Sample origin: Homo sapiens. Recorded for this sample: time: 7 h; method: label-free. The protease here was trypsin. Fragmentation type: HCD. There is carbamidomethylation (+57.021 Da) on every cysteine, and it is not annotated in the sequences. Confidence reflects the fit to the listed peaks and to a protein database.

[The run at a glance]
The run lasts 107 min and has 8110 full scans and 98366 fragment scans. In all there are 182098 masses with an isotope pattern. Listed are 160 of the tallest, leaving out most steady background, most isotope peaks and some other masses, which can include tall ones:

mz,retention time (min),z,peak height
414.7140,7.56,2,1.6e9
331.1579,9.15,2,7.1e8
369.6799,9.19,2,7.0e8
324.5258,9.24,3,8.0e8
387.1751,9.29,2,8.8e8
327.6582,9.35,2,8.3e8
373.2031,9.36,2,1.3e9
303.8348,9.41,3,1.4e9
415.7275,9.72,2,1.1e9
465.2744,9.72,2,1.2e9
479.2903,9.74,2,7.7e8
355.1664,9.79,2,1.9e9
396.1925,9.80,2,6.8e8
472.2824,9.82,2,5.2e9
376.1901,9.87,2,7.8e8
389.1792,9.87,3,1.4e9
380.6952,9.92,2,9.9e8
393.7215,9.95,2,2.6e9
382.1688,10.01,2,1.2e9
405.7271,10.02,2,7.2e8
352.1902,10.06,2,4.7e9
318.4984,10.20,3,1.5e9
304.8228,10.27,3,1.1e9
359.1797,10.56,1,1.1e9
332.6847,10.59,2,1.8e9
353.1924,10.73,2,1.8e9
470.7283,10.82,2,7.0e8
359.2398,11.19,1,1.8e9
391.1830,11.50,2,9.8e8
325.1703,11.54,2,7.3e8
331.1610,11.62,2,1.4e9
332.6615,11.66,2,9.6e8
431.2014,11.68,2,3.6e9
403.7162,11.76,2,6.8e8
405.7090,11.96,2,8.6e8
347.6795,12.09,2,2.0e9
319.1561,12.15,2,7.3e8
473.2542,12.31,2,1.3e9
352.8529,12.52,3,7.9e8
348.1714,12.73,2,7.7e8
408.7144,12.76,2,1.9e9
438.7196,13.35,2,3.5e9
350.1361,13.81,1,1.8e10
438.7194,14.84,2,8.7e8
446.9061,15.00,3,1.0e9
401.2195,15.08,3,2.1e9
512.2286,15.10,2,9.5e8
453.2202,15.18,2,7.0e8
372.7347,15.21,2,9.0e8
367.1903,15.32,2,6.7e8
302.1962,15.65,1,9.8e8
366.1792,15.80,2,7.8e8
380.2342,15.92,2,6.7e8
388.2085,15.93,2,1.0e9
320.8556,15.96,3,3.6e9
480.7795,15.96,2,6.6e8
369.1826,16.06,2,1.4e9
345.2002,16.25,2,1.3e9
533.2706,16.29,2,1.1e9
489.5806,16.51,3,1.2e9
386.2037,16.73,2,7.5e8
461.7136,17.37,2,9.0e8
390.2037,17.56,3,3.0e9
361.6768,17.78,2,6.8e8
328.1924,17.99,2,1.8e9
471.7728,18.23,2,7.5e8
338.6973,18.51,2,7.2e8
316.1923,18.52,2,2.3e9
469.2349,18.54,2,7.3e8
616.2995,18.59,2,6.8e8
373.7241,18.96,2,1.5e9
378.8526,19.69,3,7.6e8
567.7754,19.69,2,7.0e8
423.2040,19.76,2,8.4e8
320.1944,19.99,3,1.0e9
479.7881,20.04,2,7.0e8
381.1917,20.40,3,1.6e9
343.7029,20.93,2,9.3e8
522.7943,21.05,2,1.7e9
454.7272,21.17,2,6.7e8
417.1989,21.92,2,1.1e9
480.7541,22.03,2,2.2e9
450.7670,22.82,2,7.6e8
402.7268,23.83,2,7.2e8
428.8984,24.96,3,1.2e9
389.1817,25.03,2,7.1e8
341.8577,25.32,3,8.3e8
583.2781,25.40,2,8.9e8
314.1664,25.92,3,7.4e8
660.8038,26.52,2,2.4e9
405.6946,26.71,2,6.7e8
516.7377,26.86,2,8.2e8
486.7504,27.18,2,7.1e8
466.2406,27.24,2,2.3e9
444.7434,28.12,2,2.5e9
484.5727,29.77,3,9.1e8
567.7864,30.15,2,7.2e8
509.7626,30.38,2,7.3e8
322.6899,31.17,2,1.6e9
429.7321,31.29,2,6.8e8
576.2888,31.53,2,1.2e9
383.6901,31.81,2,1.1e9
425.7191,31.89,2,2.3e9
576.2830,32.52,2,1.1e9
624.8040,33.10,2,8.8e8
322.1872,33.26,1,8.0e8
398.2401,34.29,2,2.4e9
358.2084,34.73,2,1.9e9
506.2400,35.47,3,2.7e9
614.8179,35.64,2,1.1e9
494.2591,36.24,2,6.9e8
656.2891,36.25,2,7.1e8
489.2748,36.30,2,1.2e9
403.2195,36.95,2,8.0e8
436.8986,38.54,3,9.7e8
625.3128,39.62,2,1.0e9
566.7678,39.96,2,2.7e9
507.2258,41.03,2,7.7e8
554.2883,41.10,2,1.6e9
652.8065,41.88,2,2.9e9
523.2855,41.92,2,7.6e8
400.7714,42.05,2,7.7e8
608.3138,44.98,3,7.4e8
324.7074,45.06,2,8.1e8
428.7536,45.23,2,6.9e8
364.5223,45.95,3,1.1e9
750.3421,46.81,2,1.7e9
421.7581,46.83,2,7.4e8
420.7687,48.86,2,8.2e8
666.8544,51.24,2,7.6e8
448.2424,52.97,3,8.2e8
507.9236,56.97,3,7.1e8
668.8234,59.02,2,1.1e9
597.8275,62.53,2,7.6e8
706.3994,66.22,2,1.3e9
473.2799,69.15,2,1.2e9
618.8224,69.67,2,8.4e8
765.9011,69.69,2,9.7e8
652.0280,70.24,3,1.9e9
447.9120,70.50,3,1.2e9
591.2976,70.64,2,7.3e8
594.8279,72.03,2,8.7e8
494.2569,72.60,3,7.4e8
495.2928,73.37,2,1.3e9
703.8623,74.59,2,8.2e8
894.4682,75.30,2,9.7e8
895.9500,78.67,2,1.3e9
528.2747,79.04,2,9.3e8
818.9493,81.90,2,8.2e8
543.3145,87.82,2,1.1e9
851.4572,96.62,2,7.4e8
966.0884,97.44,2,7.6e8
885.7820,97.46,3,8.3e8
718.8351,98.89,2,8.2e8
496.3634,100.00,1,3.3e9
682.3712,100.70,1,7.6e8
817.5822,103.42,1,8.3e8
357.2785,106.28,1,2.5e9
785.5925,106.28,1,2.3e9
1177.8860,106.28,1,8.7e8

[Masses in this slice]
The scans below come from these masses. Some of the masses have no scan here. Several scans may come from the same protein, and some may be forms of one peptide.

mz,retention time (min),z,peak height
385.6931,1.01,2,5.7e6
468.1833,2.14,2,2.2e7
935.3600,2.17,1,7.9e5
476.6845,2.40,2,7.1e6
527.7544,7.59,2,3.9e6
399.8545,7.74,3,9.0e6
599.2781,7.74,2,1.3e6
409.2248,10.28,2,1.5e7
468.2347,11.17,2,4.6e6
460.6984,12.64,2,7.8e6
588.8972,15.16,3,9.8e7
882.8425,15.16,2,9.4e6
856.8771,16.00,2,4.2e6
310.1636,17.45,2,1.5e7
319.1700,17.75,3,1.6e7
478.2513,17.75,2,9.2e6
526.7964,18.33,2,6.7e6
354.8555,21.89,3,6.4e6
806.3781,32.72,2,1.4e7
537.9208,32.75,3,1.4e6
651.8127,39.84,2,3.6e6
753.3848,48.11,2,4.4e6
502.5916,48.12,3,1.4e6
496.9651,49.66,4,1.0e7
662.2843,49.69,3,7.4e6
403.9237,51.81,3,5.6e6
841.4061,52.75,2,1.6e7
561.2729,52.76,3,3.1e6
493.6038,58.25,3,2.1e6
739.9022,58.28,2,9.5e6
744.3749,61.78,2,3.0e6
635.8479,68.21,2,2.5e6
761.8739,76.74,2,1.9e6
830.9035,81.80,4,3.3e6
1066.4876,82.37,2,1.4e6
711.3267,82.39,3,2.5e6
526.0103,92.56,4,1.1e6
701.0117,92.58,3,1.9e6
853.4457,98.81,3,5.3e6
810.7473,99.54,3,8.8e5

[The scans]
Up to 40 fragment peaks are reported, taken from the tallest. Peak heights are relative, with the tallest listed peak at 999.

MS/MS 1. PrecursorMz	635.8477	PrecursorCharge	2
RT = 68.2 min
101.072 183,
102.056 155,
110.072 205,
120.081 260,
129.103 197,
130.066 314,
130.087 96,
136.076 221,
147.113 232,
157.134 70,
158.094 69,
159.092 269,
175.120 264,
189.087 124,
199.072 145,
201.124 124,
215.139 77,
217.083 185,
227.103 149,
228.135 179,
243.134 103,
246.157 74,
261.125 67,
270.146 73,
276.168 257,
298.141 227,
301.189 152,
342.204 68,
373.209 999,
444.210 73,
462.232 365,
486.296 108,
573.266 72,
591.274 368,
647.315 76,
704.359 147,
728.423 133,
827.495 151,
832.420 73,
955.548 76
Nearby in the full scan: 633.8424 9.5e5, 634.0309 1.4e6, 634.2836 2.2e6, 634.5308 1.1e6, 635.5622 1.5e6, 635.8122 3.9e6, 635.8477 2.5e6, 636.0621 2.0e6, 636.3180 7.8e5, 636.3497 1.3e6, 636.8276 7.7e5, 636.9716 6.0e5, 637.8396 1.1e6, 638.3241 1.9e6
Fragment matches: 147.113 y1; 373.209 y3; 486.296 y4; 728.423 y6; 827.495 y7; 955.548 y8; 217.083 b2; 444.210 b4; 129.103 y1-H2O; 130.087 y1-NH3; 199.072 b2-H2O; 298.141 b3-H2O; 189.087 a2; 342.204 int. VEL; 101.072 imm. Q; 102.056 imm. E
First choice: DTVQVELIPEK, 0.99
From: Sorting nexin-8 (SNX8, Q9Y5X2)
Probable co-eluting peptide: YPALHKPENQDIDWGALEGETR, charge 4, m/z 635.56; its peaks: 175.120 y1; 261.125 b2; 276.168 y2; 462.232 y4; 591.274 y5; 704.359 y6; 832.420 y8

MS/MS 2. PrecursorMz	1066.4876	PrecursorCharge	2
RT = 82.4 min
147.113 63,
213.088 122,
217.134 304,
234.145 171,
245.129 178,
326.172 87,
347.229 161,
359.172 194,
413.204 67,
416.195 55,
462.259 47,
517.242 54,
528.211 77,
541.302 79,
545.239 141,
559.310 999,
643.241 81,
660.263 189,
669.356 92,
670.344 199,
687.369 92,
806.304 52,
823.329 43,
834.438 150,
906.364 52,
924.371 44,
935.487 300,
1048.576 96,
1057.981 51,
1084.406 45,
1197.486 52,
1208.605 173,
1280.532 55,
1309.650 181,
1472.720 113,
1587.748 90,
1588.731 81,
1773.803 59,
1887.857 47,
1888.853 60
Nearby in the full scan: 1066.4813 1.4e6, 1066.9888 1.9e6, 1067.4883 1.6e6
Fragment matches: 147.113 y1; 234.145 y2; 347.229 y3; 462.259 y4; 559.310 y5; 687.369 y6; 834.438 y7; 935.487 y8; 1048.576 y9; 1208.605 y10; 1309.650 y11; 1472.720 y12; 1587.748 y13; 1773.803 y15; 1887.857 y16; 245.129 b2; 359.172 b3; 416.195 b4; 545.239 b5; 660.263 b6; 823.329 b7; 924.371 b8; 1084.406 b9; 1197.486 b10; 541.302 y5-H2O; 669.356 y6-H2O; 670.344 y6-NH3; 528.211 b5-NH3; 643.241 b6-NH3; 806.304 b7-NH3; 906.364 b8-H2O; 1280.532 b11-H2O; 217.134 a2; 517.242 a5; 1057.981 p-NH3++; 213.088 int. PD; 326.172 int. PDL; 413.204 int. PDLS; 1888.853 y16 isotope
First choice: PFNGEDYTCITFQPDLSK, 0.99
From: DNA topoisomerase 2-alpha (TOP2A, P11388)

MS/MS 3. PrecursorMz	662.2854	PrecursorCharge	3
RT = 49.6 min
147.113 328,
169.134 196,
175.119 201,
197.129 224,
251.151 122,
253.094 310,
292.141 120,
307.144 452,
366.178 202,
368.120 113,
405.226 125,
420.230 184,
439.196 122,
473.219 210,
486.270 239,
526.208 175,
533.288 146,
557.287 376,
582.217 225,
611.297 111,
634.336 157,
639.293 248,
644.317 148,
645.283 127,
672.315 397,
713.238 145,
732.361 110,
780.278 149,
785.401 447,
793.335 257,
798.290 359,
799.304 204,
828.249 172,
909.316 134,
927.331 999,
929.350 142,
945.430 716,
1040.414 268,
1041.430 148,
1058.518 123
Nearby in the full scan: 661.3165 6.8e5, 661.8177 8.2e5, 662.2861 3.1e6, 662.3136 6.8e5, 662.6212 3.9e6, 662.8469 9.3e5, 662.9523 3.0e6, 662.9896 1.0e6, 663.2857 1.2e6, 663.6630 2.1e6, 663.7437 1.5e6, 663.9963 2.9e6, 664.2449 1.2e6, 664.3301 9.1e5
Fragment matches: 147.113 y1; 307.144 y2; 420.230 y3; 557.287 y4; 672.315 y5; 785.401 y6; 945.430 y7; 473.219 y7++; 1058.518 y8; 582.217 b5; 798.290 b7; 927.331 b8; 1040.414 b9; 780.278 b7-H2O; 909.316 b8-H2O; 251.151 int. HL; 253.094 int. DH; 366.178 int. LDH; 368.120 int. DDH; 526.208 int. CLDH
First choice: VDDHDSEEICLDHLCK, 0.99
From: Zinc finger CCCH-type antiviral protein 1 (ZC3HAV1, Q7Z2W4)

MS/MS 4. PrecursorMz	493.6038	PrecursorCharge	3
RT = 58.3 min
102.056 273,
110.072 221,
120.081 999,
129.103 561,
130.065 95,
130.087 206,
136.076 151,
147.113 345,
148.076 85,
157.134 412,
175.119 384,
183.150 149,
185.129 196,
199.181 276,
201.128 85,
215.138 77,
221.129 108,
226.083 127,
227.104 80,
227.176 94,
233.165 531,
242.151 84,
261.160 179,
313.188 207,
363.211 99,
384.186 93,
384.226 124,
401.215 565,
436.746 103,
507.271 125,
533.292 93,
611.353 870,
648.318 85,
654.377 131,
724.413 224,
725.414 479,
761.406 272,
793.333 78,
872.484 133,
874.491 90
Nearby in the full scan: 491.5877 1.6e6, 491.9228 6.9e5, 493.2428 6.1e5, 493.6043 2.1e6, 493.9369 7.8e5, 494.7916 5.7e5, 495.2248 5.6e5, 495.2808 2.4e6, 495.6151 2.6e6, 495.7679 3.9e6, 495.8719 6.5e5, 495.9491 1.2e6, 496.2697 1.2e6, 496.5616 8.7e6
Fragment matches: 175.119 y1; 401.215 y3; 611.353 y5; 185.129 b2; 313.188 b3; 384.226 b4; 384.186 y3-NH3; 157.134 a2; 102.056 imm. E
First choice: ALQALQNEPIPER, 0.99
From: Double-stranded RNA-binding protein Staufen homolog 2 (STAU2, Q9NUL3)

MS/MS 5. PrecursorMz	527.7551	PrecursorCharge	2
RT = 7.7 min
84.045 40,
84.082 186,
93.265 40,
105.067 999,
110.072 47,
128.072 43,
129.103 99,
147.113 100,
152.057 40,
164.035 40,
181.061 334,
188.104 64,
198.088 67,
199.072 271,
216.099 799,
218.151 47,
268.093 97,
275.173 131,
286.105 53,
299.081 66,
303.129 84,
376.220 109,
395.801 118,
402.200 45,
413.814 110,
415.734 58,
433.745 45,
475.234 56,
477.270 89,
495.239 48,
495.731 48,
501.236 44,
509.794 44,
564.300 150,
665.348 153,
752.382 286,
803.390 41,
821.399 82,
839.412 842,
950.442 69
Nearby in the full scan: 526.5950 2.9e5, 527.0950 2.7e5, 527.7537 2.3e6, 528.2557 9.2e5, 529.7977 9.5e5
Fragment matches: 147.113 y1; 218.151 y2; 275.173 y3; 376.220 y4; 477.270 y5; 564.300 y6; 665.348 y7; 752.382 y8; 839.412 y9; 216.099 b2; 303.129 b3; 129.103 y1-H2O; 821.399 y9-H2O; 950.442 y10-NH3; 475.234 y10-H2O++; 198.088 b2-H2O; 199.072 b2-NH3; 286.105 b3-NH3; 188.104 a2; 84.045 imm. Q-NH3; 84.082 imm. K-NH3
First choice: SQSSTSTTGAK, 0.99
From: DNA topoisomerase 2-alpha (TOP2A, P11388)

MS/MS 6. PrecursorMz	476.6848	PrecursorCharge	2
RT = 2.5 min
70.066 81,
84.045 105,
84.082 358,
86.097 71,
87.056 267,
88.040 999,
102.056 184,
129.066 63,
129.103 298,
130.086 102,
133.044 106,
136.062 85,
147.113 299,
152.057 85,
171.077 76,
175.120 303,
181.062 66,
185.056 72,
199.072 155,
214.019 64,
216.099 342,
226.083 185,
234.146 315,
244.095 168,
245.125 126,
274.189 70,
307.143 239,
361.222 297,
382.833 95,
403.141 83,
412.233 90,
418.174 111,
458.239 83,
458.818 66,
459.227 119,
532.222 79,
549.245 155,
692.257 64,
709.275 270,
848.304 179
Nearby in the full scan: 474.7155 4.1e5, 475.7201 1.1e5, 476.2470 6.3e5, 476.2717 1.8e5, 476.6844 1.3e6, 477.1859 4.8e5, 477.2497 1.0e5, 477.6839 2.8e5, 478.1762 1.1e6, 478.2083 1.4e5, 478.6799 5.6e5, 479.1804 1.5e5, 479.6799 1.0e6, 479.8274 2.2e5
Fragment matches: 147.113 y1; 307.143 y2; 549.245 y4; 709.275 y5; 244.095 b2; 129.103 y1-H2O; 130.086 y1-NH3; 418.174 y3-NH3; 532.222 y4-NH3; 226.083 b2-H2O; 87.056 a1; 216.099 a2; 403.141 int. CNQ; 84.045 imm. E-H2O; 84.082 imm. K-NH3; 102.056 imm. E; 133.044 imm. C(cam)
First choice: NECNQCK, 0.98
From: RNA-binding protein FUS (FUS, P35637)

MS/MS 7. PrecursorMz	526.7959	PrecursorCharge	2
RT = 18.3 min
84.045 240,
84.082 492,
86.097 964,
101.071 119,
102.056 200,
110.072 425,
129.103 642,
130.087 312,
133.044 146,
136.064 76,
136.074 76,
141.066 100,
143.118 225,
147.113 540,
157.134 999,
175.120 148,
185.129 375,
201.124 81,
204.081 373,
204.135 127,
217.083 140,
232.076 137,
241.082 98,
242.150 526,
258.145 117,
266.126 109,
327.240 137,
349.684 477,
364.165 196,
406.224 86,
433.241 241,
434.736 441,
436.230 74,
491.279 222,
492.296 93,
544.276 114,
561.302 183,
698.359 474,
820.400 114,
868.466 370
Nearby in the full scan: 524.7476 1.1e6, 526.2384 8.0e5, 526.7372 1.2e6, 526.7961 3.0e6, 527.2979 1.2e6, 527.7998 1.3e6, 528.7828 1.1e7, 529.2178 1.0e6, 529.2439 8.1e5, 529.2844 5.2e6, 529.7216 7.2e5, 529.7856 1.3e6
Fragment matches: 147.113 y1; 433.241 y4; 561.302 y5; 698.359 y6; 349.684 y6++; 406.224 y7++; 868.466 y8; 434.736 y8++; 491.279 y9++; 185.129 b2; 242.150 b3; 492.296 b5; 129.103 y1-H2O; 130.087 y1-NH3; 258.145 y2-NH3; 544.276 y5-NH3; 157.134 a2; 266.126 int. HQ; 436.230 int. GIHQ; 84.045 imm. Q-NH3; 84.082 imm. K-NH3; 86.097 imm. L/I; 101.071 imm. Q; 110.072 imm. H
First choice: ALGIHQTGQK, 0.99
From: Transcriptional regulator QRICH1 (QRICH1, Q2TAL8)

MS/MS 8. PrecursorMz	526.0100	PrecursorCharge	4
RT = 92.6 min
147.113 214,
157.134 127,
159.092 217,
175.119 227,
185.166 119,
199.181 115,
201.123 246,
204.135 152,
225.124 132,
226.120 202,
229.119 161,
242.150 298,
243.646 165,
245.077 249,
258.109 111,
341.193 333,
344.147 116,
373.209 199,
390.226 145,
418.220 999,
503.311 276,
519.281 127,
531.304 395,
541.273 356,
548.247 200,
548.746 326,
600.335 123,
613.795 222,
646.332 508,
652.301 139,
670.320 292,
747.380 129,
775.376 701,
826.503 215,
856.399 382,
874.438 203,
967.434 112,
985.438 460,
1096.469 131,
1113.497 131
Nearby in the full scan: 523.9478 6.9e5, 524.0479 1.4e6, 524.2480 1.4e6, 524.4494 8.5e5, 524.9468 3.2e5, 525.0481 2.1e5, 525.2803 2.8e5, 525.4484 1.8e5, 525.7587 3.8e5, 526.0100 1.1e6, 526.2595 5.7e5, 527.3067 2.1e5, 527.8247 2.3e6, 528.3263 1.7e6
Fragment matches: 147.113 y1; 204.135 y2; 341.193 y3; 541.273 y5; 670.320 y6; 856.399 y7; 985.438 y8; 1113.497 y9; 613.795 y10++; 418.220 b3; 531.304 b4; 646.332 b5; 775.376 b6; 874.438 b7; 652.301 y6-H2O; 967.434 y8-H2O; 1096.469 y9-NH3; 548.247 y9-H2O++; 390.226 a3; 503.311 a4; 747.380 a6; 201.123 int. ID-CO; 229.119 int. ID; 242.150 int. LQ; 245.077 int. DE; 258.109 int. QE; 344.147 int. DEV; 159.092 imm. W; 548.746 y9-H2O++ isotope
First choice: RFNIDEVLQEWEAEHGK picked at isotope +1, 0.99
From: REST corepressor 1 (RCOR1, Q9UKL0)

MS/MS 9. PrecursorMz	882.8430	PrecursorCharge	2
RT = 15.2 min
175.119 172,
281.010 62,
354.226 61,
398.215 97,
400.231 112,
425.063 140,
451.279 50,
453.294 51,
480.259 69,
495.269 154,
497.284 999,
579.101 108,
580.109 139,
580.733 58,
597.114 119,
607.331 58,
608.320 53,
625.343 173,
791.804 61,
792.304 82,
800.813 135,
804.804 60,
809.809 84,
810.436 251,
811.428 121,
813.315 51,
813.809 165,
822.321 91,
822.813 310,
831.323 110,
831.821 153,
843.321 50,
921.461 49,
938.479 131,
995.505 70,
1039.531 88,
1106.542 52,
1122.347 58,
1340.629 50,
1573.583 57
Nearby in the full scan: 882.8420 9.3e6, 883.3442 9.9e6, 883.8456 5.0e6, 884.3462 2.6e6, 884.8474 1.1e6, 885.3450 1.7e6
Fragment matches: 175.119 y1; 400.231 y3; 497.284 y4; 625.343 y5; 938.479 y8; 1039.531 y9; 1340.629 y12; 425.063 b3; 597.114 b5; 480.259 y4-NH3; 608.320 y5-NH3; 921.461 y8-NH3; 579.101 b5-H2O
First choice: ENQGDETQGQQPPQR + an iron(III) ion in place of three protons (+52.911 Da) (site open), 0.90
From: Y-box-binding protein 1 (YBX1, P67809)

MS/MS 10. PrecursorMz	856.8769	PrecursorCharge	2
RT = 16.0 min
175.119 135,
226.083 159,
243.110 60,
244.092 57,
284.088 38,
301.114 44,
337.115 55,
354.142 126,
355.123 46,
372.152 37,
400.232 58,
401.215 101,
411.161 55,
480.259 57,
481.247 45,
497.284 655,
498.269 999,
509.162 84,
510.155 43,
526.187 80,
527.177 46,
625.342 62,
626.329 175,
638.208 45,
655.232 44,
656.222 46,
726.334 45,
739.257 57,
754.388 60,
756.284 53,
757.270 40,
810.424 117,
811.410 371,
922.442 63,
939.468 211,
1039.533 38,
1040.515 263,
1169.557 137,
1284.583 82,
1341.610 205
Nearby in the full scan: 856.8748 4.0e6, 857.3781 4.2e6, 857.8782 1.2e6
Fragment matches: 175.119 y1; 401.215 y3; 498.269 y4; 626.329 y5; 754.388 y6; 811.410 y7; 939.468 y8; 1040.515 y9; 1169.557 y10; 1284.583 y11; 1341.610 y12; 244.092 b2; 372.152 b3; 480.259 y4-H2O; 481.247 y4-NH3; 922.442 y8-NH3; 726.334 y13-H2O++; 226.083 b2-H2O; 354.142 b3-H2O; 355.123 b3-NH3; 411.161 b4-H2O; 526.187 b5-H2O; 527.177 b5-NH3; 655.232 b6-H2O; 656.222 b6-NH3; 756.284 b7-H2O; 757.270 b7-NH3; 243.110 int. NQ; 301.114 int. QGD
First choice: ENQGDETQGQQPPQ[Deamidated]R, 0.45 / ENQGDETQGQQ[Deamidated]PPQR, 0.35 / ENQGDETQGQ[Deamidated]QPPQR, 0.15
From: Y-box-binding protein 1 (YBX1, P67809)

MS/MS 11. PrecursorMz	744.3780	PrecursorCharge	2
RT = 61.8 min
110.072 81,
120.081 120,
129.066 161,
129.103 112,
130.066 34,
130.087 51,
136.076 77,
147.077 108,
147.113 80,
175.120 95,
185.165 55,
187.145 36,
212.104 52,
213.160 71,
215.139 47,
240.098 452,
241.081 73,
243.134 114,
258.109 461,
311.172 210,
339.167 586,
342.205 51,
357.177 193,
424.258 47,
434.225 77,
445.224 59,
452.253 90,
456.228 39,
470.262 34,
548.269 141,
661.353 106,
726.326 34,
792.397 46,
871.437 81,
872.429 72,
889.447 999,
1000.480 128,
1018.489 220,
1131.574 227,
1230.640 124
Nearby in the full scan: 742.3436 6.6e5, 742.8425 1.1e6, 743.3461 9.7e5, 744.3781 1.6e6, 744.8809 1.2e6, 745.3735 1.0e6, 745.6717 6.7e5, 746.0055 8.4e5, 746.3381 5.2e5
Fragment matches: 147.113 y1; 434.225 y4; 548.269 y5; 661.353 y6; 792.397 y7; 889.447 y8; 445.224 y8++; 1018.489 y9; 1131.574 y10; 1230.640 y11; 258.109 b2; 357.177 b3; 470.262 b4; 129.103 y1-H2O; 130.087 y1-NH3; 871.437 y8-H2O; 1000.480 y9-H2O; 240.098 b2-H2O; 241.081 b2-NH3; 339.167 b3-H2O; 452.253 b4-H2O; 185.165 int. VL-CO; 213.160 int. VL; 215.139 int. LE-CO; 243.134 int. LE; 342.205 int. VLE; 456.228 int. PMLN
First choice: EQVLEPMLNGTEK, 0.99
From: DNA topoisomerase 2-alpha (TOP2A, P11388)

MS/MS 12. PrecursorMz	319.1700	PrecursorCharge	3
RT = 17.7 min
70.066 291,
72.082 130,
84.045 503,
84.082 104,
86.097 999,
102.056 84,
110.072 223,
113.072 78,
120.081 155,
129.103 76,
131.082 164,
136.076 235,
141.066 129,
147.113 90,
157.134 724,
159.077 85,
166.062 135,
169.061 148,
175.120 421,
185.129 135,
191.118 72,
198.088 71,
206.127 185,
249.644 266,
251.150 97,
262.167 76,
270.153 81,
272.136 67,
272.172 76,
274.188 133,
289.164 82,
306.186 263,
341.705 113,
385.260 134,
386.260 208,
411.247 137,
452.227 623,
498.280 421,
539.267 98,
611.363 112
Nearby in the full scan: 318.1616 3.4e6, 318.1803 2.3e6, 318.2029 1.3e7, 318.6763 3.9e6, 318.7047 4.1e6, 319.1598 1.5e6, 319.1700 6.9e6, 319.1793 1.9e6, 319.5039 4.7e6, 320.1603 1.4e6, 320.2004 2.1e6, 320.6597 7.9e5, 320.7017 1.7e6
Fragment matches: 175.120 y1; 274.188 y2; 411.247 y3; 206.127 y3++; 498.280 y4; 249.644 y4++; 611.363 y5; 306.186 y5++; 341.705 y6++; 169.061 b2-H2O; 102.056 a1; 159.077 a2; 157.134 int. AL-CO; 185.129 int. AL; 72.082 imm. V; 84.045 imm. E-H2O; 86.097 imm. L/I; 110.072 imm. H
First choice: EGSALSHVR, 0.99
From: Protein LSM12 (LSM12, Q3MHD2)

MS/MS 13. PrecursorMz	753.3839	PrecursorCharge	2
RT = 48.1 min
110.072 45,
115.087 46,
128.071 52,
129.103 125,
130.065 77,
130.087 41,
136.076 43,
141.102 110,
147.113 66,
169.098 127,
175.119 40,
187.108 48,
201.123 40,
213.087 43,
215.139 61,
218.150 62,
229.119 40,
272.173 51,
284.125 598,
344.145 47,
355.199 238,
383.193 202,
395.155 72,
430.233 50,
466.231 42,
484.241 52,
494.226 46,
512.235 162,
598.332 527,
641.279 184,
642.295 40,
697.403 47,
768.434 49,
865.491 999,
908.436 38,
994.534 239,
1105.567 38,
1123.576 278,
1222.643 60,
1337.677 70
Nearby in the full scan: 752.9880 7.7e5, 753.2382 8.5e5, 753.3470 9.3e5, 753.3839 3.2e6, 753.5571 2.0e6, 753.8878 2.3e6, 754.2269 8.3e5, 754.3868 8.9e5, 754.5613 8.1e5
Fragment matches: 175.119 y1; 272.173 y2; 598.332 y5; 697.403 y6; 768.434 y7; 865.491 y8; 994.534 y9; 1123.576 y10; 1222.643 y11; 1337.677 y12; 169.098 b2; 284.125 b3; 383.193 b4; 512.235 b5; 641.279 b6; 908.436 b9; 1105.567 y10-H2O; 494.226 b5-H2O; 141.102 a2; 355.199 a4; 484.241 a5; 201.123 int. VE-CO; 229.119 int. VE; 344.145 int. DVE
First choice: PADVEEPAVPQTPR, 0.99
From: RNA-binding protein 33 (RBM33, Q96EV2)

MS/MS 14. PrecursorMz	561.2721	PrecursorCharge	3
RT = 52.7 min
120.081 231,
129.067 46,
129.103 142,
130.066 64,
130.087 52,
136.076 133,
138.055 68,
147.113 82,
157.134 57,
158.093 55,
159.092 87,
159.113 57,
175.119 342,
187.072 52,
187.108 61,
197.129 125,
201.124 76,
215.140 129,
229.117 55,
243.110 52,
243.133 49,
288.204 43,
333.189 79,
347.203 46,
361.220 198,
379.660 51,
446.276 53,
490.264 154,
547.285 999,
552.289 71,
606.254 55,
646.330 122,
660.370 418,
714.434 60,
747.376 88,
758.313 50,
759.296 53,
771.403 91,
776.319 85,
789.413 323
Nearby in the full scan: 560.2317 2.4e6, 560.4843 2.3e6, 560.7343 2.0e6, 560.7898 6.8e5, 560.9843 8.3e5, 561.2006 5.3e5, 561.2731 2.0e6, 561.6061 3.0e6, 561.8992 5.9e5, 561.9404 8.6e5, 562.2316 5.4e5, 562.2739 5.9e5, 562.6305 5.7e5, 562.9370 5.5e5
Fragment matches: 175.119 y1; 361.220 y3; 490.264 y4; 547.285 y5; 660.370 y6; 789.413 y7; 606.254 b5; 158.093 y1-NH3; 771.403 y7-H2O; 776.319 b7-H2O; 159.113 int. SV-CO; 187.072 int. GE; 187.108 int. SV; 201.124 int. VE-CO; 215.140 int. EI-CO; 229.117 int. VE; 243.110 int. NQ; 243.133 int. EI; 120.081 imm. F
First choice: FSNQETSVEIGESVR, 0.99
From: Ribose-phosphate pyrophosphokinase 2 (PRPS2, P11908)

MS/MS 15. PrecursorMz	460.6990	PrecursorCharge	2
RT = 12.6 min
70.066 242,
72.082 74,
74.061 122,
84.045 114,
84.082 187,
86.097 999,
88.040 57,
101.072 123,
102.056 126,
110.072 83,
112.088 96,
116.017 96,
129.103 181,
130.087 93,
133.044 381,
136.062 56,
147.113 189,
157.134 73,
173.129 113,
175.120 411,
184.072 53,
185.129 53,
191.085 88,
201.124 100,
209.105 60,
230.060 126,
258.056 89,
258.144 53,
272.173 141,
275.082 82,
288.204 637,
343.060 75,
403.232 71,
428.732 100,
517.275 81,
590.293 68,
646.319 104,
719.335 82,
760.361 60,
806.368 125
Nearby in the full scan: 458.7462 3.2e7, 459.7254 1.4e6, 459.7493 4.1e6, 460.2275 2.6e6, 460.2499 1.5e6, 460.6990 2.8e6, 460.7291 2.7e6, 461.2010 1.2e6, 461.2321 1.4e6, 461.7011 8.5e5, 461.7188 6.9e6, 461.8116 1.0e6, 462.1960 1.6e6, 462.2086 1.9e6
Fragment matches: 175.120 y1; 288.204 y2; 403.232 y3; 517.275 y4; 646.319 y5; 760.361 y6; 275.082 b2; 258.056 b2-NH3; 133.044 a1; 84.045 imm. E-H2O; 86.097 imm. L/I; 88.040 imm. D; 102.056 imm. E; 112.088 imm. R-NH3
First choice: CNENDIR, 0.99
From: CUGBP Elav-like family member 2 (CELF2, O95319)

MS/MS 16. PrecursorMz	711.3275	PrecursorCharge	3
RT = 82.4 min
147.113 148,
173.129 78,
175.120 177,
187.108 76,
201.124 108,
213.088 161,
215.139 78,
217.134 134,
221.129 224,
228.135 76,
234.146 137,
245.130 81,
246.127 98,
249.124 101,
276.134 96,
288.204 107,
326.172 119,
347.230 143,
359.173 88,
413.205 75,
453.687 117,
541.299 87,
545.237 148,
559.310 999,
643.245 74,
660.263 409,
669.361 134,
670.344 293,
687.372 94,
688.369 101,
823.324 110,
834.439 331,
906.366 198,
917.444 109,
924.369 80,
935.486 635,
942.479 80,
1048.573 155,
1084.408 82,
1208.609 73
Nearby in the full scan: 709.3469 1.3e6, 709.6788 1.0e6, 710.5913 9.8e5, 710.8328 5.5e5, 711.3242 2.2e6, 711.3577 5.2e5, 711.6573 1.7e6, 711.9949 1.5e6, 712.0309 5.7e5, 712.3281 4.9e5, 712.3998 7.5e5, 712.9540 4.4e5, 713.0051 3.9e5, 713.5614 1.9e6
The same neutral mass as scan 2, in a different charge state and at about the same time. Recurring here: scan 2's y2, y3, y5, y6, y7, y8, y9 and y10.
Fragment matches: 147.113 y1; 234.146 y2; 347.230 y3; 559.310 y5; 687.372 y6; 834.439 y7; 935.486 y8; 1048.573 y9; 1208.609 y10; 245.130 b2; 359.173 b3; 545.237 b5; 660.263 b6; 823.324 b7; 924.369 b8; 1084.408 b9; 541.299 y5-H2O; 669.361 y6-H2O; 670.344 y6-NH3; 906.366 b8-H2O; 217.134 a2; 173.129 int. LS-CO; 201.124 int. LS; 213.088 int. PD; 215.139 int. IT; 221.129 int. TF-CO; 249.124 int. TF; 276.134 int. FQ; 326.172 int. PDL; 413.205 int. PDLS
First choice: PFNGEDYTCITFQPDLSK, 0.99
From: DNA topoisomerase 2-alpha (TOP2A, P11388)

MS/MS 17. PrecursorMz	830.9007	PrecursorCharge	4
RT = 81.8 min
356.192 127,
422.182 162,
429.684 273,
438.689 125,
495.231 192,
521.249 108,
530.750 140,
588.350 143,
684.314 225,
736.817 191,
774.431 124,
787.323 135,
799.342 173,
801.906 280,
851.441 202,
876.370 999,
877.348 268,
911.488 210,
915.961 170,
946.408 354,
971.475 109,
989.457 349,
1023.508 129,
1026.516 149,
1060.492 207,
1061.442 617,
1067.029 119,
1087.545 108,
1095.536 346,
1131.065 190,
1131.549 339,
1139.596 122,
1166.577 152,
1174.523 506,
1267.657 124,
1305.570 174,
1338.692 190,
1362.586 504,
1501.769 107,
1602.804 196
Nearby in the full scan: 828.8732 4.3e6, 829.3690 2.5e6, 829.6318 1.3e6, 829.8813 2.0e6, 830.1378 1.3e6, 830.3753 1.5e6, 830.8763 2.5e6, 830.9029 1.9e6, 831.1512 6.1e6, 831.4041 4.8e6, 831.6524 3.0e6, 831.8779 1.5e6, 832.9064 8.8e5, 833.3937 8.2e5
Fragment matches: 588.350 y5; 774.431 y6; 911.488 y7; 1026.516 y8; 1139.596 y9; 1267.657 y10; 1338.692 y11; 1501.769 y12; 1602.804 y13; 801.906 y13++; 851.441 y14++; 915.961 y15++; 1023.508 y17++; 1067.029 y18++; 1095.536 y19++; 1166.577 y21++; 876.370 b8; 438.689 b8++; 989.457 b9; 495.231 b9++; 1060.492 b10; 530.750 b10++; 971.475 y16-NH3++; 787.323 b7-H2O; 429.684 b8-H2O++
First choice: DRETDTSALAAGSSQEVTYAQLDHWALTQR, 0.99
From: Leukocyte-associated immunoglobulin-like receptor 1 (LAIR1, Q6GTX8)

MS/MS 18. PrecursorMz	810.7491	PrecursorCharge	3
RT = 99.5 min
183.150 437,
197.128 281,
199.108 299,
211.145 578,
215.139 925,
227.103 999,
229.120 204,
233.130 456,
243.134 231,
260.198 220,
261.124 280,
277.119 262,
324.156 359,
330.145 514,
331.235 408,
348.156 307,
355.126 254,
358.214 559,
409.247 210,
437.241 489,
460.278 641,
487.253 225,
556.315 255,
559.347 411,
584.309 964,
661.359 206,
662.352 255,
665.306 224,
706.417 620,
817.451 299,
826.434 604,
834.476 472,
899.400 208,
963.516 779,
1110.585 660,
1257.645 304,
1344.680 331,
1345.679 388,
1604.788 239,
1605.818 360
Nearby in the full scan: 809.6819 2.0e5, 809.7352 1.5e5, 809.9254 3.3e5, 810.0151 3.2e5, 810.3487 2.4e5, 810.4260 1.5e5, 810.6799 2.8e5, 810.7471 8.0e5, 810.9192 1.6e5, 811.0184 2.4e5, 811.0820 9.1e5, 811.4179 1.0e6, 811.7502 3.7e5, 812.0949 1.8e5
Fragment matches: 260.198 y2; 331.235 y3; 460.278 y4; 559.347 y5; 706.417 y6; 834.476 y7; 963.516 y8; 1110.585 y9; 1257.645 y10; 1344.680 y11; 1604.788 y13; 243.134 b2; 826.434 b7; 817.451 y7-NH3; 661.359 b6-H2O; 215.139 a2; 183.150 int. LP-CO; 199.108 int. PE-CO; 211.145 int. LP; 227.103 int. PE; 229.120 int. VE; 233.130 int. PY-CO; 261.124 int. PY; 277.119 int. FE; 324.156 int. PEP; 330.145 int. PYS-H2O; 348.156 int. PYS; 358.214 int. PLF; 437.241 int. LPEP; 487.253 int. EPLF; 584.309 int. PEPLF; 1345.679 y11 isotope
First choice: ELPEPLFPYSFFEQFVEAIK, 0.99
From: Rho GTPase-activating protein 15 (ARHGAP15, Q53QZ3)

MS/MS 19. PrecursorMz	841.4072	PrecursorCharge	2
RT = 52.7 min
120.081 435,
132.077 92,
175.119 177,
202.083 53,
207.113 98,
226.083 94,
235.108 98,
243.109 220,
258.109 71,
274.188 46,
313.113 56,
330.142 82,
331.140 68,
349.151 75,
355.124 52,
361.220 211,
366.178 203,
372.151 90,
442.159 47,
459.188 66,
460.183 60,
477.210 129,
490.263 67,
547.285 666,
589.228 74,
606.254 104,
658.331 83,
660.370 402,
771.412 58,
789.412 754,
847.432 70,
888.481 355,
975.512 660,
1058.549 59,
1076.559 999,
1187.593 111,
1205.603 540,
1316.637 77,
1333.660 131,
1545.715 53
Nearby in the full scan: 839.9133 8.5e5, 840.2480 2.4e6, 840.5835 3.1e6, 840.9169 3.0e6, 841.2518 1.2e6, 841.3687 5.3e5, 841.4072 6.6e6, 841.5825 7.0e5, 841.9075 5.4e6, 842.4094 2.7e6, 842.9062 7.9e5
Same neutral mass as scan 14, at another charge and at about the same time. Recurring here: that scan's b5, y1, y3, y4, y5, y6 and y7.
Fragment matches: 175.119 y1; 274.188 y2; 361.220 y3; 490.263 y4; 547.285 y5; 660.370 y6; 789.412 y7; 888.481 y8; 975.512 y9; 1076.559 y10; 1205.603 y11; 1333.660 y12; 235.108 b2; 349.151 b3; 477.210 b4; 606.254 b5; 1058.549 y10-H2O; 1187.593 y11-H2O; 1316.637 y12-NH3; 658.331 y12-H2O++; 331.140 b3-H2O; 460.183 b4-NH3; 589.228 b5-NH3; 207.113 a2; 202.083 int. SN; 243.109 int. NQ; 258.109 int. QE; 330.142 int. SNQ; 372.151 int. NQE; 459.188 int. SNQE; 120.081 imm. F
First choice: FSNQETSVEIGESVR, 0.99
From: Ribose-phosphate pyrophosphokinase 2 (PRPS2, P11908)

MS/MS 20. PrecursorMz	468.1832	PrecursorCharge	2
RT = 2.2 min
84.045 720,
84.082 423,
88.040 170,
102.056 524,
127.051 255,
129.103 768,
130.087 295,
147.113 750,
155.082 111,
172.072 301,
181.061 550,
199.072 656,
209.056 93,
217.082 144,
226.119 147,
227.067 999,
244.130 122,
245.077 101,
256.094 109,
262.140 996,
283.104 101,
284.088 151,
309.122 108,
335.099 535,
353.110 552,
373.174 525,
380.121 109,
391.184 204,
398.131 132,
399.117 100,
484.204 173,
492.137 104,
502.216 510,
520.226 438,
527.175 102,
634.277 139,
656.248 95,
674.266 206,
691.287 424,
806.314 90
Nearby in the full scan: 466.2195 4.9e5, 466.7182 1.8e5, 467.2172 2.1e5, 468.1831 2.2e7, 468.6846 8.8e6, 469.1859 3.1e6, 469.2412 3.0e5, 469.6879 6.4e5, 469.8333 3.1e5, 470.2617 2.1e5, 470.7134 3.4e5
Fragment matches: 147.113 y1; 262.140 y2; 391.184 y3; 520.226 y4; 634.277 y5; 691.287 y6; 806.314 y7; 245.077 b2; 129.103 y1-H2O; 130.087 y1-NH3; 244.130 y2-H2O; 373.174 y3-H2O; 502.216 y4-H2O; 309.122 y5-NH3++; 674.266 y6-NH3; 227.067 b2-H2O; 284.088 b3-H2O; 398.131 b4-H2O; 399.117 b4-NH3; 527.175 b5-H2O; 102.056 a1; 217.082 a2; 172.072 int. GN; 84.045 imm. E-H2O; 84.082 imm. K-NH3; 88.040 imm. D
First choice: EDGNEEDK, 0.99
From: Y-box-binding protein 1 (YBX1, P67809)

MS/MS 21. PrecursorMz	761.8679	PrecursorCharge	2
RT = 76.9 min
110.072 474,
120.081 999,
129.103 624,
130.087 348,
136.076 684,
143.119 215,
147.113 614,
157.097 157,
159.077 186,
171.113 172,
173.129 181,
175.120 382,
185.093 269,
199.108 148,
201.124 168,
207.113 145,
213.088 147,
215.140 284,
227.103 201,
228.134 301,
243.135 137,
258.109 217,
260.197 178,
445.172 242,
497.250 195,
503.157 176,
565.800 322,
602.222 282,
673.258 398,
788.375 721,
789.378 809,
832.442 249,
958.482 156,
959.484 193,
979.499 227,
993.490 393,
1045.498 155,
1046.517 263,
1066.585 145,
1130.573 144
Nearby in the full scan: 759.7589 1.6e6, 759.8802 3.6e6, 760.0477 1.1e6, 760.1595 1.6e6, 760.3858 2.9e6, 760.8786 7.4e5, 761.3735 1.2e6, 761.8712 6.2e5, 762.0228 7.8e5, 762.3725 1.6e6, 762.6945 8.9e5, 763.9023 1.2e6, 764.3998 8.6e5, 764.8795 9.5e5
Fragment matches: 147.113 y1; 260.197 y2; 832.442 y7; 979.499 y8; 185.093 b2; 445.172 b4; 129.103 y1-H2O; 130.087 y1-NH3; 157.097 a2; 110.072 imm. H; 120.081 imm. F; 136.076 imm. Y
First choice: PSMEVFSYHQGLK, 0.90
From: Phenylalanine--tRNA ligase alpha subunit (FARSA, Q9Y285)

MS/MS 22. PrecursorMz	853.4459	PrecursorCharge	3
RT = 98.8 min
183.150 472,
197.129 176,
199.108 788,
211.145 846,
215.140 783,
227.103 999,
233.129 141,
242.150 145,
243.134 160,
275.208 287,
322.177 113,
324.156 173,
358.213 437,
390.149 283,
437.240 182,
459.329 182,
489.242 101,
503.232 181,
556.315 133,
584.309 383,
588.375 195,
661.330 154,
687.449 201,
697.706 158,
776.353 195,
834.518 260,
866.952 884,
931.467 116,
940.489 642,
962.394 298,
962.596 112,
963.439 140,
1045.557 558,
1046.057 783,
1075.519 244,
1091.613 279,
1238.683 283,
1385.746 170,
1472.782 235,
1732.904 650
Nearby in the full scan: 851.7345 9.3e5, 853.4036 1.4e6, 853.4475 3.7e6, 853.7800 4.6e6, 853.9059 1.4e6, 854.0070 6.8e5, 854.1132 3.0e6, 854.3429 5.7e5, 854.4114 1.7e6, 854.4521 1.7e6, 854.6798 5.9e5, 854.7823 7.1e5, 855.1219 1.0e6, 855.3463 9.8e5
Against scan 18, this peptide measures about 128.09 Da heavier. Shared peaks include scan 18's b2. Moved by the same mass: that scan's y3 to 459.329 (y4 here), y4 to 588.375 (y5 here), y5 to 687.449 (y6 here), y6 to 834.518 (y7 here), y8 to 1091.613 (y9 here).
Fragment matches: 275.208 y2; 459.329 y4; 588.375 y5; 687.449 y6; 834.518 y7; 1091.613 y9; 1238.683 y10; 1385.746 y11; 1472.782 y12; 1732.904 y14; 866.952 y14++; 940.489 y15++; 1045.557 y17++; 243.134 b2; 322.177 b3-H2O; 215.140 a2; 183.150 int. LP-CO; 199.108 int. PE-CO; 211.145 int. LP; 227.103 int. PE; 324.156 int. PEP; 358.213 int. PLF; 437.240 int. LPEP; 584.309 int. PEPLF; 1046.057 y17++ isotope
First choice: ELPEPLFPYSFFEQFVEAIKK, 0.99
From: Rho GTPase-activating protein 15 (ARHGAP15, Q53QZ3)

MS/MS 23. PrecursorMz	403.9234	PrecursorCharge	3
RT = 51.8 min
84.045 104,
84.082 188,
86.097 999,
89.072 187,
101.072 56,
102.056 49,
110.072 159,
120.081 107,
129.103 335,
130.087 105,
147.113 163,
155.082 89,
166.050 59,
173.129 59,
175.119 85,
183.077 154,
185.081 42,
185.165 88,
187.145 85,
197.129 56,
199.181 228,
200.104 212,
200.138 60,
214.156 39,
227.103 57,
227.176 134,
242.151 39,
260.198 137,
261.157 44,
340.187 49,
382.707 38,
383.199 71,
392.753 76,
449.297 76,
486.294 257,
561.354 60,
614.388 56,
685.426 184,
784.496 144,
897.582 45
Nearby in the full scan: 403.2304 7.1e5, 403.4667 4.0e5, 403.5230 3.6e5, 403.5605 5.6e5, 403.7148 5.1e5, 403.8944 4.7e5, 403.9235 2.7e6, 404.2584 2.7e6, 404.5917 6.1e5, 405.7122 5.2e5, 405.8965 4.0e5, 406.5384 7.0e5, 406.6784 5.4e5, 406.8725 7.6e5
Fragment matches: 147.113 y1; 260.198 y2; 486.294 y4; 614.388 y5; 685.426 y6; 784.496 y7; 392.753 y7++; 897.582 y8; 449.297 y8++; 200.104 b2; 129.103 y1-H2O; 130.087 y1-NH3; 561.354 y10-NH3++; 183.077 b2-NH3; 199.181 int. IL-CO; 200.138 int. AK; 214.156 int. QI-CO; 227.103 int. PE; 227.176 int. IL; 242.151 int. QI; 340.187 int. PEL; 84.045 imm. E-H2O; 84.082 imm. K-NH3; 86.097 imm. L/I; 101.072 imm. Q; 102.056 imm. E
First choice: AQILVAKPELK, 0.99
From: Chromobox protein homolog 2 (CBX2, Q14781)

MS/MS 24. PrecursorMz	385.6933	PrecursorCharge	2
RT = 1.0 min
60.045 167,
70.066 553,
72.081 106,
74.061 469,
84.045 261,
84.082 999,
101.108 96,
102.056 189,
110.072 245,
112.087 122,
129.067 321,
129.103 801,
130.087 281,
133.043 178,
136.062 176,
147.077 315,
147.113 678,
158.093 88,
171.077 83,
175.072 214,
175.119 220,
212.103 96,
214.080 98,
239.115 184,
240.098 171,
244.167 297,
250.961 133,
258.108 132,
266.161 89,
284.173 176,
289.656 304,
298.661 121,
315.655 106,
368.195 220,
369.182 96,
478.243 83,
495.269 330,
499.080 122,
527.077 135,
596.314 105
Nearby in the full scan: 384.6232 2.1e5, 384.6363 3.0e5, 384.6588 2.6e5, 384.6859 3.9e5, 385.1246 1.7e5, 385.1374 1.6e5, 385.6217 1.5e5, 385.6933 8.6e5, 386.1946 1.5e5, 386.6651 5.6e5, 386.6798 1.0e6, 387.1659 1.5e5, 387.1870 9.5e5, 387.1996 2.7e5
Fragment matches: 147.113 y1; 284.173 y2; 495.269 y4; 596.314 y5; 298.661 y5++; 175.072 b2; 129.103 y1-H2O; 130.087 y1-NH3; 266.161 y2-H2O; 478.243 y4-NH3; 289.656 y5-H2O++; 258.108 b3-H2O; 60.045 a1; 147.077 a2; 70.066 imm. P; 74.061 imm. T; 84.082 imm. K-NH3; 101.108 imm. K; 110.072 imm. H
First choice: SSTPNHK, 0.90
From: DNA topoisomerase 2-alpha (TOP2A, P11388)

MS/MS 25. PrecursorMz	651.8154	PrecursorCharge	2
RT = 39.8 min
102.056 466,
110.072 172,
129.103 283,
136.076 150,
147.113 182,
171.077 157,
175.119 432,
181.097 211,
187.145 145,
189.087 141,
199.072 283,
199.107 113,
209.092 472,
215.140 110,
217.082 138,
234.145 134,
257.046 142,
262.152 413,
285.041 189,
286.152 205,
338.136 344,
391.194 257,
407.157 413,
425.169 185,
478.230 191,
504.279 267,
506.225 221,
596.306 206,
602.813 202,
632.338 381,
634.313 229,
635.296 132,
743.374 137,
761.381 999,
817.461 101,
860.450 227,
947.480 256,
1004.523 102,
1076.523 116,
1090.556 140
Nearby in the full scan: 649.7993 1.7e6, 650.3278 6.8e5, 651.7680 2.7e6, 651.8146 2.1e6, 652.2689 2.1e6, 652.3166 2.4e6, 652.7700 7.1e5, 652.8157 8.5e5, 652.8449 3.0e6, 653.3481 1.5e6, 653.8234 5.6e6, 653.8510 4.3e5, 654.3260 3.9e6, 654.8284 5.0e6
Fragment matches: 175.119 y1; 262.152 y2; 391.194 y3; 504.279 y4; 632.338 y5; 761.381 y6; 860.450 y7; 947.480 y8; 1076.523 y9; 743.374 y6-H2O; 209.092 b2-H2O; 338.136 b3-H2O; 425.169 b4-H2O; 102.056 a1; 199.107 a2; 189.087 int. ES-CO; 199.072 int. ES-H2O; 217.082 int. ES
First choice: EPESVEQLESR, 0.99
From: Sorting nexin-8 (SNX8, Q9Y5X2)

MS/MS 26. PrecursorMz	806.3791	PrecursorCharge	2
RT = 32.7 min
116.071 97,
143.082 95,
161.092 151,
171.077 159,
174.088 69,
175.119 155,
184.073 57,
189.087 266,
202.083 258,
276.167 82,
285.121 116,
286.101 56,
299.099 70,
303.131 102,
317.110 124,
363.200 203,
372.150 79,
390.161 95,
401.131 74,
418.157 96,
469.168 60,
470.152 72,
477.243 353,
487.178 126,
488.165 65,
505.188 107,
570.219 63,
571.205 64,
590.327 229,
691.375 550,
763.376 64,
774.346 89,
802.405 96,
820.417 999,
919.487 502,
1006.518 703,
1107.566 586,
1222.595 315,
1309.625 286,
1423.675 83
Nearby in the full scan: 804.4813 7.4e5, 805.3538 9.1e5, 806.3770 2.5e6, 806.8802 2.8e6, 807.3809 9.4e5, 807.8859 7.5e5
Fragment matches: 175.119 y1; 276.167 y2; 363.200 y3; 477.243 y4; 590.327 y5; 691.375 y6; 820.417 y7; 919.487 y8; 1006.518 y9; 1107.566 y10; 1222.595 y11; 1309.625 y12; 1423.675 y13; 189.087 b2; 303.131 b3; 390.161 b4; 505.188 b5; 802.405 y7-H2O; 171.077 b2-H2O; 285.121 b3-H2O; 286.101 b3-NH3; 372.150 b4-H2O; 487.178 b5-H2O; 488.165 b5-NH3; 161.092 a2; 174.088 int. NS-CO; 184.073 int. NS-H2O; 202.083 int. NS; 299.099 int. NSD-H2O; 317.110 int. NSD; 418.157 int. TNSD
First choice: STNSDTSVETLNSTR, 0.99
From: Rho GTPase-activating protein 15 (ARHGAP15, Q53QZ3)

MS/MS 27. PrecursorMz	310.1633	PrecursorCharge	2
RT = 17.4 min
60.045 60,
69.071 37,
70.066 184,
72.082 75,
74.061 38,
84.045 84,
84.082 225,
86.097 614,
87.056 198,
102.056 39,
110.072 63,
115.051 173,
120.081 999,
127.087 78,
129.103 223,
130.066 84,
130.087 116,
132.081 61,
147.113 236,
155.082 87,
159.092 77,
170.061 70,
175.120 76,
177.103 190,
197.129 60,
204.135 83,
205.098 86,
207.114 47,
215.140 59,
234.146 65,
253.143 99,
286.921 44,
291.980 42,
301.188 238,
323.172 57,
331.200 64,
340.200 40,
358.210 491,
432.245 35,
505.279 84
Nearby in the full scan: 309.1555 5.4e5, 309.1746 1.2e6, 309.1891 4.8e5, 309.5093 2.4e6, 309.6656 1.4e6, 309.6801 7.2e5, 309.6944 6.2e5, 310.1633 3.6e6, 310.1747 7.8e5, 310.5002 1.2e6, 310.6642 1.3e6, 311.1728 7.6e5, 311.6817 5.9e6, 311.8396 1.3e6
Fragment matches: 147.113 y1; 204.135 y2; 301.188 y3; 358.210 y4; 505.279 y5; 253.143 y5++; 115.051 b2; 129.103 y1-H2O; 130.087 y1-NH3; 340.200 y4-H2O; 87.056 a2; 127.087 int. GP-CO; 155.082 int. GP; 177.103 int. GF-CO; 205.098 int. GF; 70.066 imm. P; 84.082 imm. K-NH3; 120.081 imm. F
First choice: GGFGPGK, 0.99
From: RNA-binding protein FUS (FUS, P35637)

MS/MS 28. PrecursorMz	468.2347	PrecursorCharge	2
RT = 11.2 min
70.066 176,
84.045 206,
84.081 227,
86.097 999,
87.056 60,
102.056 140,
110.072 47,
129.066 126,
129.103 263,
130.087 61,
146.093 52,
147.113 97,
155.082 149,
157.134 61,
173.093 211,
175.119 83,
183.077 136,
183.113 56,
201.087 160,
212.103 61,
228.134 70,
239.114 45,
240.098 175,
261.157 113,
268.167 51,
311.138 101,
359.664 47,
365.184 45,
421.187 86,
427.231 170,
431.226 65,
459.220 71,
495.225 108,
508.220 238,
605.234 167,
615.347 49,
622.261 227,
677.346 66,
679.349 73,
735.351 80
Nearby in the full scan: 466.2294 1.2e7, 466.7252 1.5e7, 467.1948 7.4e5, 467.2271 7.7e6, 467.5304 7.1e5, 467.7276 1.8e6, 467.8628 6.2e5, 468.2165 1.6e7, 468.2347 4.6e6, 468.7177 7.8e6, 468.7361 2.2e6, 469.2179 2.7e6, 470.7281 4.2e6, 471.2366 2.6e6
Fragment matches: 147.113 y1; 495.225 y4; 679.349 y6; 129.103 y1-H2O; 130.087 y1-NH3; 431.226 y4-CH4SO; 615.347 y6-CH4SO; 239.114 b2-H2O; 240.098 b2-NH3; 311.138 b3-NH3; 84.045 imm. Q-NH3; 84.081 imm. K-NH3; 86.097 imm. L/I; 87.056 imm. N
First choice: QQALSNM[Oxidation]K, 0.90
From: Rho GTPase-activating protein 15 (ARHGAP15, Q53QZ3)

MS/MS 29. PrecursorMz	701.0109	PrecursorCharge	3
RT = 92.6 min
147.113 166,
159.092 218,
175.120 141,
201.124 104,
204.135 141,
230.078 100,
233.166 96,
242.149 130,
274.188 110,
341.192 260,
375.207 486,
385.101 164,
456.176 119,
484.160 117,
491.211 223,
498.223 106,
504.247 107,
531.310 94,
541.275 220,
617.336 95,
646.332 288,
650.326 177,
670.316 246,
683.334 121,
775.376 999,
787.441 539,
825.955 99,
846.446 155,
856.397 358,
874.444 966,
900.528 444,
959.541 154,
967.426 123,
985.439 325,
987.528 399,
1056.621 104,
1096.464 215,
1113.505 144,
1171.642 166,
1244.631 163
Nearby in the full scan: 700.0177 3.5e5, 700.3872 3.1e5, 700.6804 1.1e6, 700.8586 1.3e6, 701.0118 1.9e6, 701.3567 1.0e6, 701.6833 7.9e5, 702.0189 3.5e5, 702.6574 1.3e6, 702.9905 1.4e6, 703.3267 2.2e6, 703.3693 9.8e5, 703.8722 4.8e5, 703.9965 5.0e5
Fragment matches: 147.113 y1; 204.135 y2; 341.192 y3; 541.275 y5; 670.316 y6; 856.397 y7; 985.439 y8; 1113.505 y9; 531.310 b4; 646.332 b5; 775.376 b6; 874.444 b7; 987.528 b8; 1244.631 b10; 967.426 y8-H2O; 1096.464 y9-NH3; 846.446 a7; 242.149 int. LQ; 375.207 int. FNI; 159.092 imm. W
First choice: RFNIDEVLQEWEAEHGK picked at isotope +1, 0.99
From: REST corepressor 1 (RCOR1, Q9UKL0)

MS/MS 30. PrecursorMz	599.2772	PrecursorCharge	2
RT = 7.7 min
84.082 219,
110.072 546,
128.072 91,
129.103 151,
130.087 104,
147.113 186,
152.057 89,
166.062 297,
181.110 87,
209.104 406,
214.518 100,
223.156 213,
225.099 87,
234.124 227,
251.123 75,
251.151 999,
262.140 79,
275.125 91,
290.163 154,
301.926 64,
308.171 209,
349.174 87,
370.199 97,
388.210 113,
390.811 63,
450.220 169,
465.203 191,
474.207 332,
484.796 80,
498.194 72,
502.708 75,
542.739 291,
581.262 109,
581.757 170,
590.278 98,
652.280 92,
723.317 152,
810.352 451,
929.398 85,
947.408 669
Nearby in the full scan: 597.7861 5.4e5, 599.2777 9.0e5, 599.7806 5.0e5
Fragment matches: 147.113 y1; 262.140 y2; 349.174 y3; 450.220 y4; 652.280 y6; 723.317 y7; 810.352 y8; 947.408 y9; 474.207 y9++; 542.739 y10++; 251.151 b2; 388.210 b3; 129.103 y1-H2O; 130.087 y1-NH3; 929.398 y9-H2O; 465.203 y9-H2O++; 370.199 b3-H2O; 223.156 a2; 590.278 p-H2O++; 225.099 int. HS; 275.125 int. HH; 84.082 imm. K-NH3; 110.072 imm. H
First choice: LHHSASDTSDK, 0.99
From: Rho GTPase-activating protein 15 (ARHGAP15, Q53QZ3)

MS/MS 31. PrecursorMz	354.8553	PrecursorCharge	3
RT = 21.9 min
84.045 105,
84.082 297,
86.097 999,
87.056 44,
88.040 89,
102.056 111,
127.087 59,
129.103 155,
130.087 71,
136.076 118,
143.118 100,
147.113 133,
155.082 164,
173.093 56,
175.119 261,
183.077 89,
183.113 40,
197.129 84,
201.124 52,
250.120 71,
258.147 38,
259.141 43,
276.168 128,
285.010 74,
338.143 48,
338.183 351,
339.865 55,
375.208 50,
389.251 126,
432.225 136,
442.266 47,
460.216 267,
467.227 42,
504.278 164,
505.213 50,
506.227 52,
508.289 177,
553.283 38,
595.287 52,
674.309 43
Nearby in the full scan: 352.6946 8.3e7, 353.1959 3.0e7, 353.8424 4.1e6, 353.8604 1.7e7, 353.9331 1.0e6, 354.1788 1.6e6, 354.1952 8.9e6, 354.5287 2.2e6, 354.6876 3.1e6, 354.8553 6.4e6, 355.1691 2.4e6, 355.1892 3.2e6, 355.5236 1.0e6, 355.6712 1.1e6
Fragment matches: 175.119 y1; 276.168 y2; 389.251 y3; 504.278 y4; 460.216 b4; 674.309 b6; 259.141 y2-NH3; 84.045 imm. E-H2O; 86.097 imm. L/I; 88.040 imm. D; 102.056 imm. E
First choice: SRSEVDLTR, 0.99
From: GMP reductase 2 (GMPR2, Q9P2T1)

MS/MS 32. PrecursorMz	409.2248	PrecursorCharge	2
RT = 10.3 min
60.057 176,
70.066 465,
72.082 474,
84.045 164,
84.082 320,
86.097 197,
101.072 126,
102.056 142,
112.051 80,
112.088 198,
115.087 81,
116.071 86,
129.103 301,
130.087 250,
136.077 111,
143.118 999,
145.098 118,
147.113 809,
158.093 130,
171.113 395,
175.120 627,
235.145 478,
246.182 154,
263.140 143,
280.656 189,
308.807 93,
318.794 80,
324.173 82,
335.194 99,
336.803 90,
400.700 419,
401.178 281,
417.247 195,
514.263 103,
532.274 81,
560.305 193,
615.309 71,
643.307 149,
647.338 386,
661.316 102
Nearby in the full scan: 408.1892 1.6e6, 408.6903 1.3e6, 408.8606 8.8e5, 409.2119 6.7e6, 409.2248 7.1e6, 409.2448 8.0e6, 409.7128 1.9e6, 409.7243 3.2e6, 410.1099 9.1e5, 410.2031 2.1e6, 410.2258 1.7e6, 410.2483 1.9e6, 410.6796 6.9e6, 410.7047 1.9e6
Fragment matches: 147.113 y1; 335.194 y3; 560.305 y5; 280.656 y5++; 647.338 y6; 324.173 y6++; 171.113 b2; 129.103 y1-H2O; 130.087 y1-NH3; 143.118 a2; 70.066 imm. P; 72.082 imm. V; 84.045 imm. Q-NH3; 84.082 imm. K-NH3; 101.072 imm. Q
First choice: AVSPQSTK, 0.95
From: Leukocyte-associated immunoglobulin-like receptor 1 (LAIR1, Q6GTX8)

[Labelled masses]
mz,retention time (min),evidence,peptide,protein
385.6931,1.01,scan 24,SSTPNHK,TOP2A
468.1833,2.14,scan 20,EDGNEEDK,YBX1
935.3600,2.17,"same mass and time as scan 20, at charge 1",EDGNEEDK,YBX1
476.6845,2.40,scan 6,NECNQCK,FUS
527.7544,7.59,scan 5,SQSSTSTTGAK,TOP2A
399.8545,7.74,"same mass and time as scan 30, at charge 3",LHHSASDTSDK,ARHGAP15
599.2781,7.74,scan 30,LHHSASDTSDK,ARHGAP15
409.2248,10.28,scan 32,AVSPQSTK,LAIR1
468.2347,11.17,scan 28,QQALSNM[Oxidation]K,ARHGAP15
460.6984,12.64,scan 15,CNENDIR,CELF2
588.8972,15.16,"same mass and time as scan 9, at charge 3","ENQGDETQGQQPPQR, carrying an iron(III) ion in place of three protons (+52.911 Da) at an undetermined site",YBX1
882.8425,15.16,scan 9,ENQGDETQGQQPPQR with an iron(III) ion in place of three protons (+52.911 Da); the site is not settled,YBX1
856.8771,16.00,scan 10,ENQGDETQGQQPPQ[Deamidated]R (site uncertain),YBX1
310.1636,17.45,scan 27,GGFGPGK,FUS
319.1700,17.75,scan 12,EGSALSHVR,LSM12
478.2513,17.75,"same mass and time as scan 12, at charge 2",EGSALSHVR,LSM12
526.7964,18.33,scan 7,ALGIHQTGQK,QRICH1
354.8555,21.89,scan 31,SRSEVDLTR,GMPR2
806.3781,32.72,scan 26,STNSDTSVETLNSTR,ARHGAP15
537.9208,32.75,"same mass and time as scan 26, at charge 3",STNSDTSVETLNSTR,ARHGAP15
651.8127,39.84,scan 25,EPESVEQLESR,SNX8
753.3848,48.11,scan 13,PADVEEPAVPQTPR,RBM33
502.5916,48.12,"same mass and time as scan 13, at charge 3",PADVEEPAVPQTPR,RBM33
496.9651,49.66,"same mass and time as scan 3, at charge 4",VDDHDSEEICLDHLCK,ZC3HAV1
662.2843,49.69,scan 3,VDDHDSEEICLDHLCK,ZC3HAV1
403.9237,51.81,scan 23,AQILVAKPELK,CBX2
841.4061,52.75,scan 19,FSNQETSVEIGESVR,PRPS2
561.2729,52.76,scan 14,FSNQETSVEIGESVR,PRPS2
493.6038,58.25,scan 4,ALQALQNEPIPER,STAU2
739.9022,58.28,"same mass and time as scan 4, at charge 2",ALQALQNEPIPER,STAU2
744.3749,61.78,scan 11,EQVLEPMLNGTEK,TOP2A
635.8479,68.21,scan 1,DTVQVELIPEK,SNX8
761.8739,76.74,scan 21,PSMEVFSYHQGLK,FARSA
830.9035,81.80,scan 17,DRETDTSALAAGSSQEVTYAQLDHWALTQR,LAIR1
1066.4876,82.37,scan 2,PFNGEDYTCITFQPDLSK,TOP2A
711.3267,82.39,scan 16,PFNGEDYTCITFQPDLSK,TOP2A
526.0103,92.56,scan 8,RFNIDEVLQEWEAEHGK picked at isotope +1,RCOR1
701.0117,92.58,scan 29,RFNIDEVLQEWEAEHGK picked at isotope +1,RCOR1
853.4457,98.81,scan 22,ELPEPLFPYSFFEQFVEAIKK,ARHGAP15
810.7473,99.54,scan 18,ELPEPLFPYSFFEQFVEAIK,ARHGAP15

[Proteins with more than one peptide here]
- Scans 1 and 25: 2 peptides of Sorting nexin-8 (SNX8, Q9Y5X2). These scans cover residues 75-85 and 365-375 of its 465 residues.
- Scans 2, 5, 11, 16 and 24: 4 peptides of DNA topoisomerase 2-alpha (TOP2A, P11388). These scans cover residues 208-225, 600-606, 937-949 and 1423-1433 of its 1531 residues.
- Scans 6 and 27: 2 peptides of RNA-binding protein FUS (FUS, P35637). These scans cover residues 442-448 and 504-510 of its 526 residues.
- Scans 9, 10 and 20: 2 peptides of Y-box-binding protein 1 (YBX1, P67809). These scans cover residues 257-279 of its 324 residues.
- Scans 17 and 32: 2 peptides of Leukocyte-associated immunoglobulin-like receptor 1 (LAIR1, Q6GTX8). These scans cover residues 233-262 and 266-273 of its 287 residues.
- Scans 18, 22, 26, 28 and 30: 5 peptides of Rho GTPase-activating protein 15 (ARHGAP15, Q53QZ3). These scans cover residues 4-18, 122-129, 238-248 and 361-381 of its 475 residues.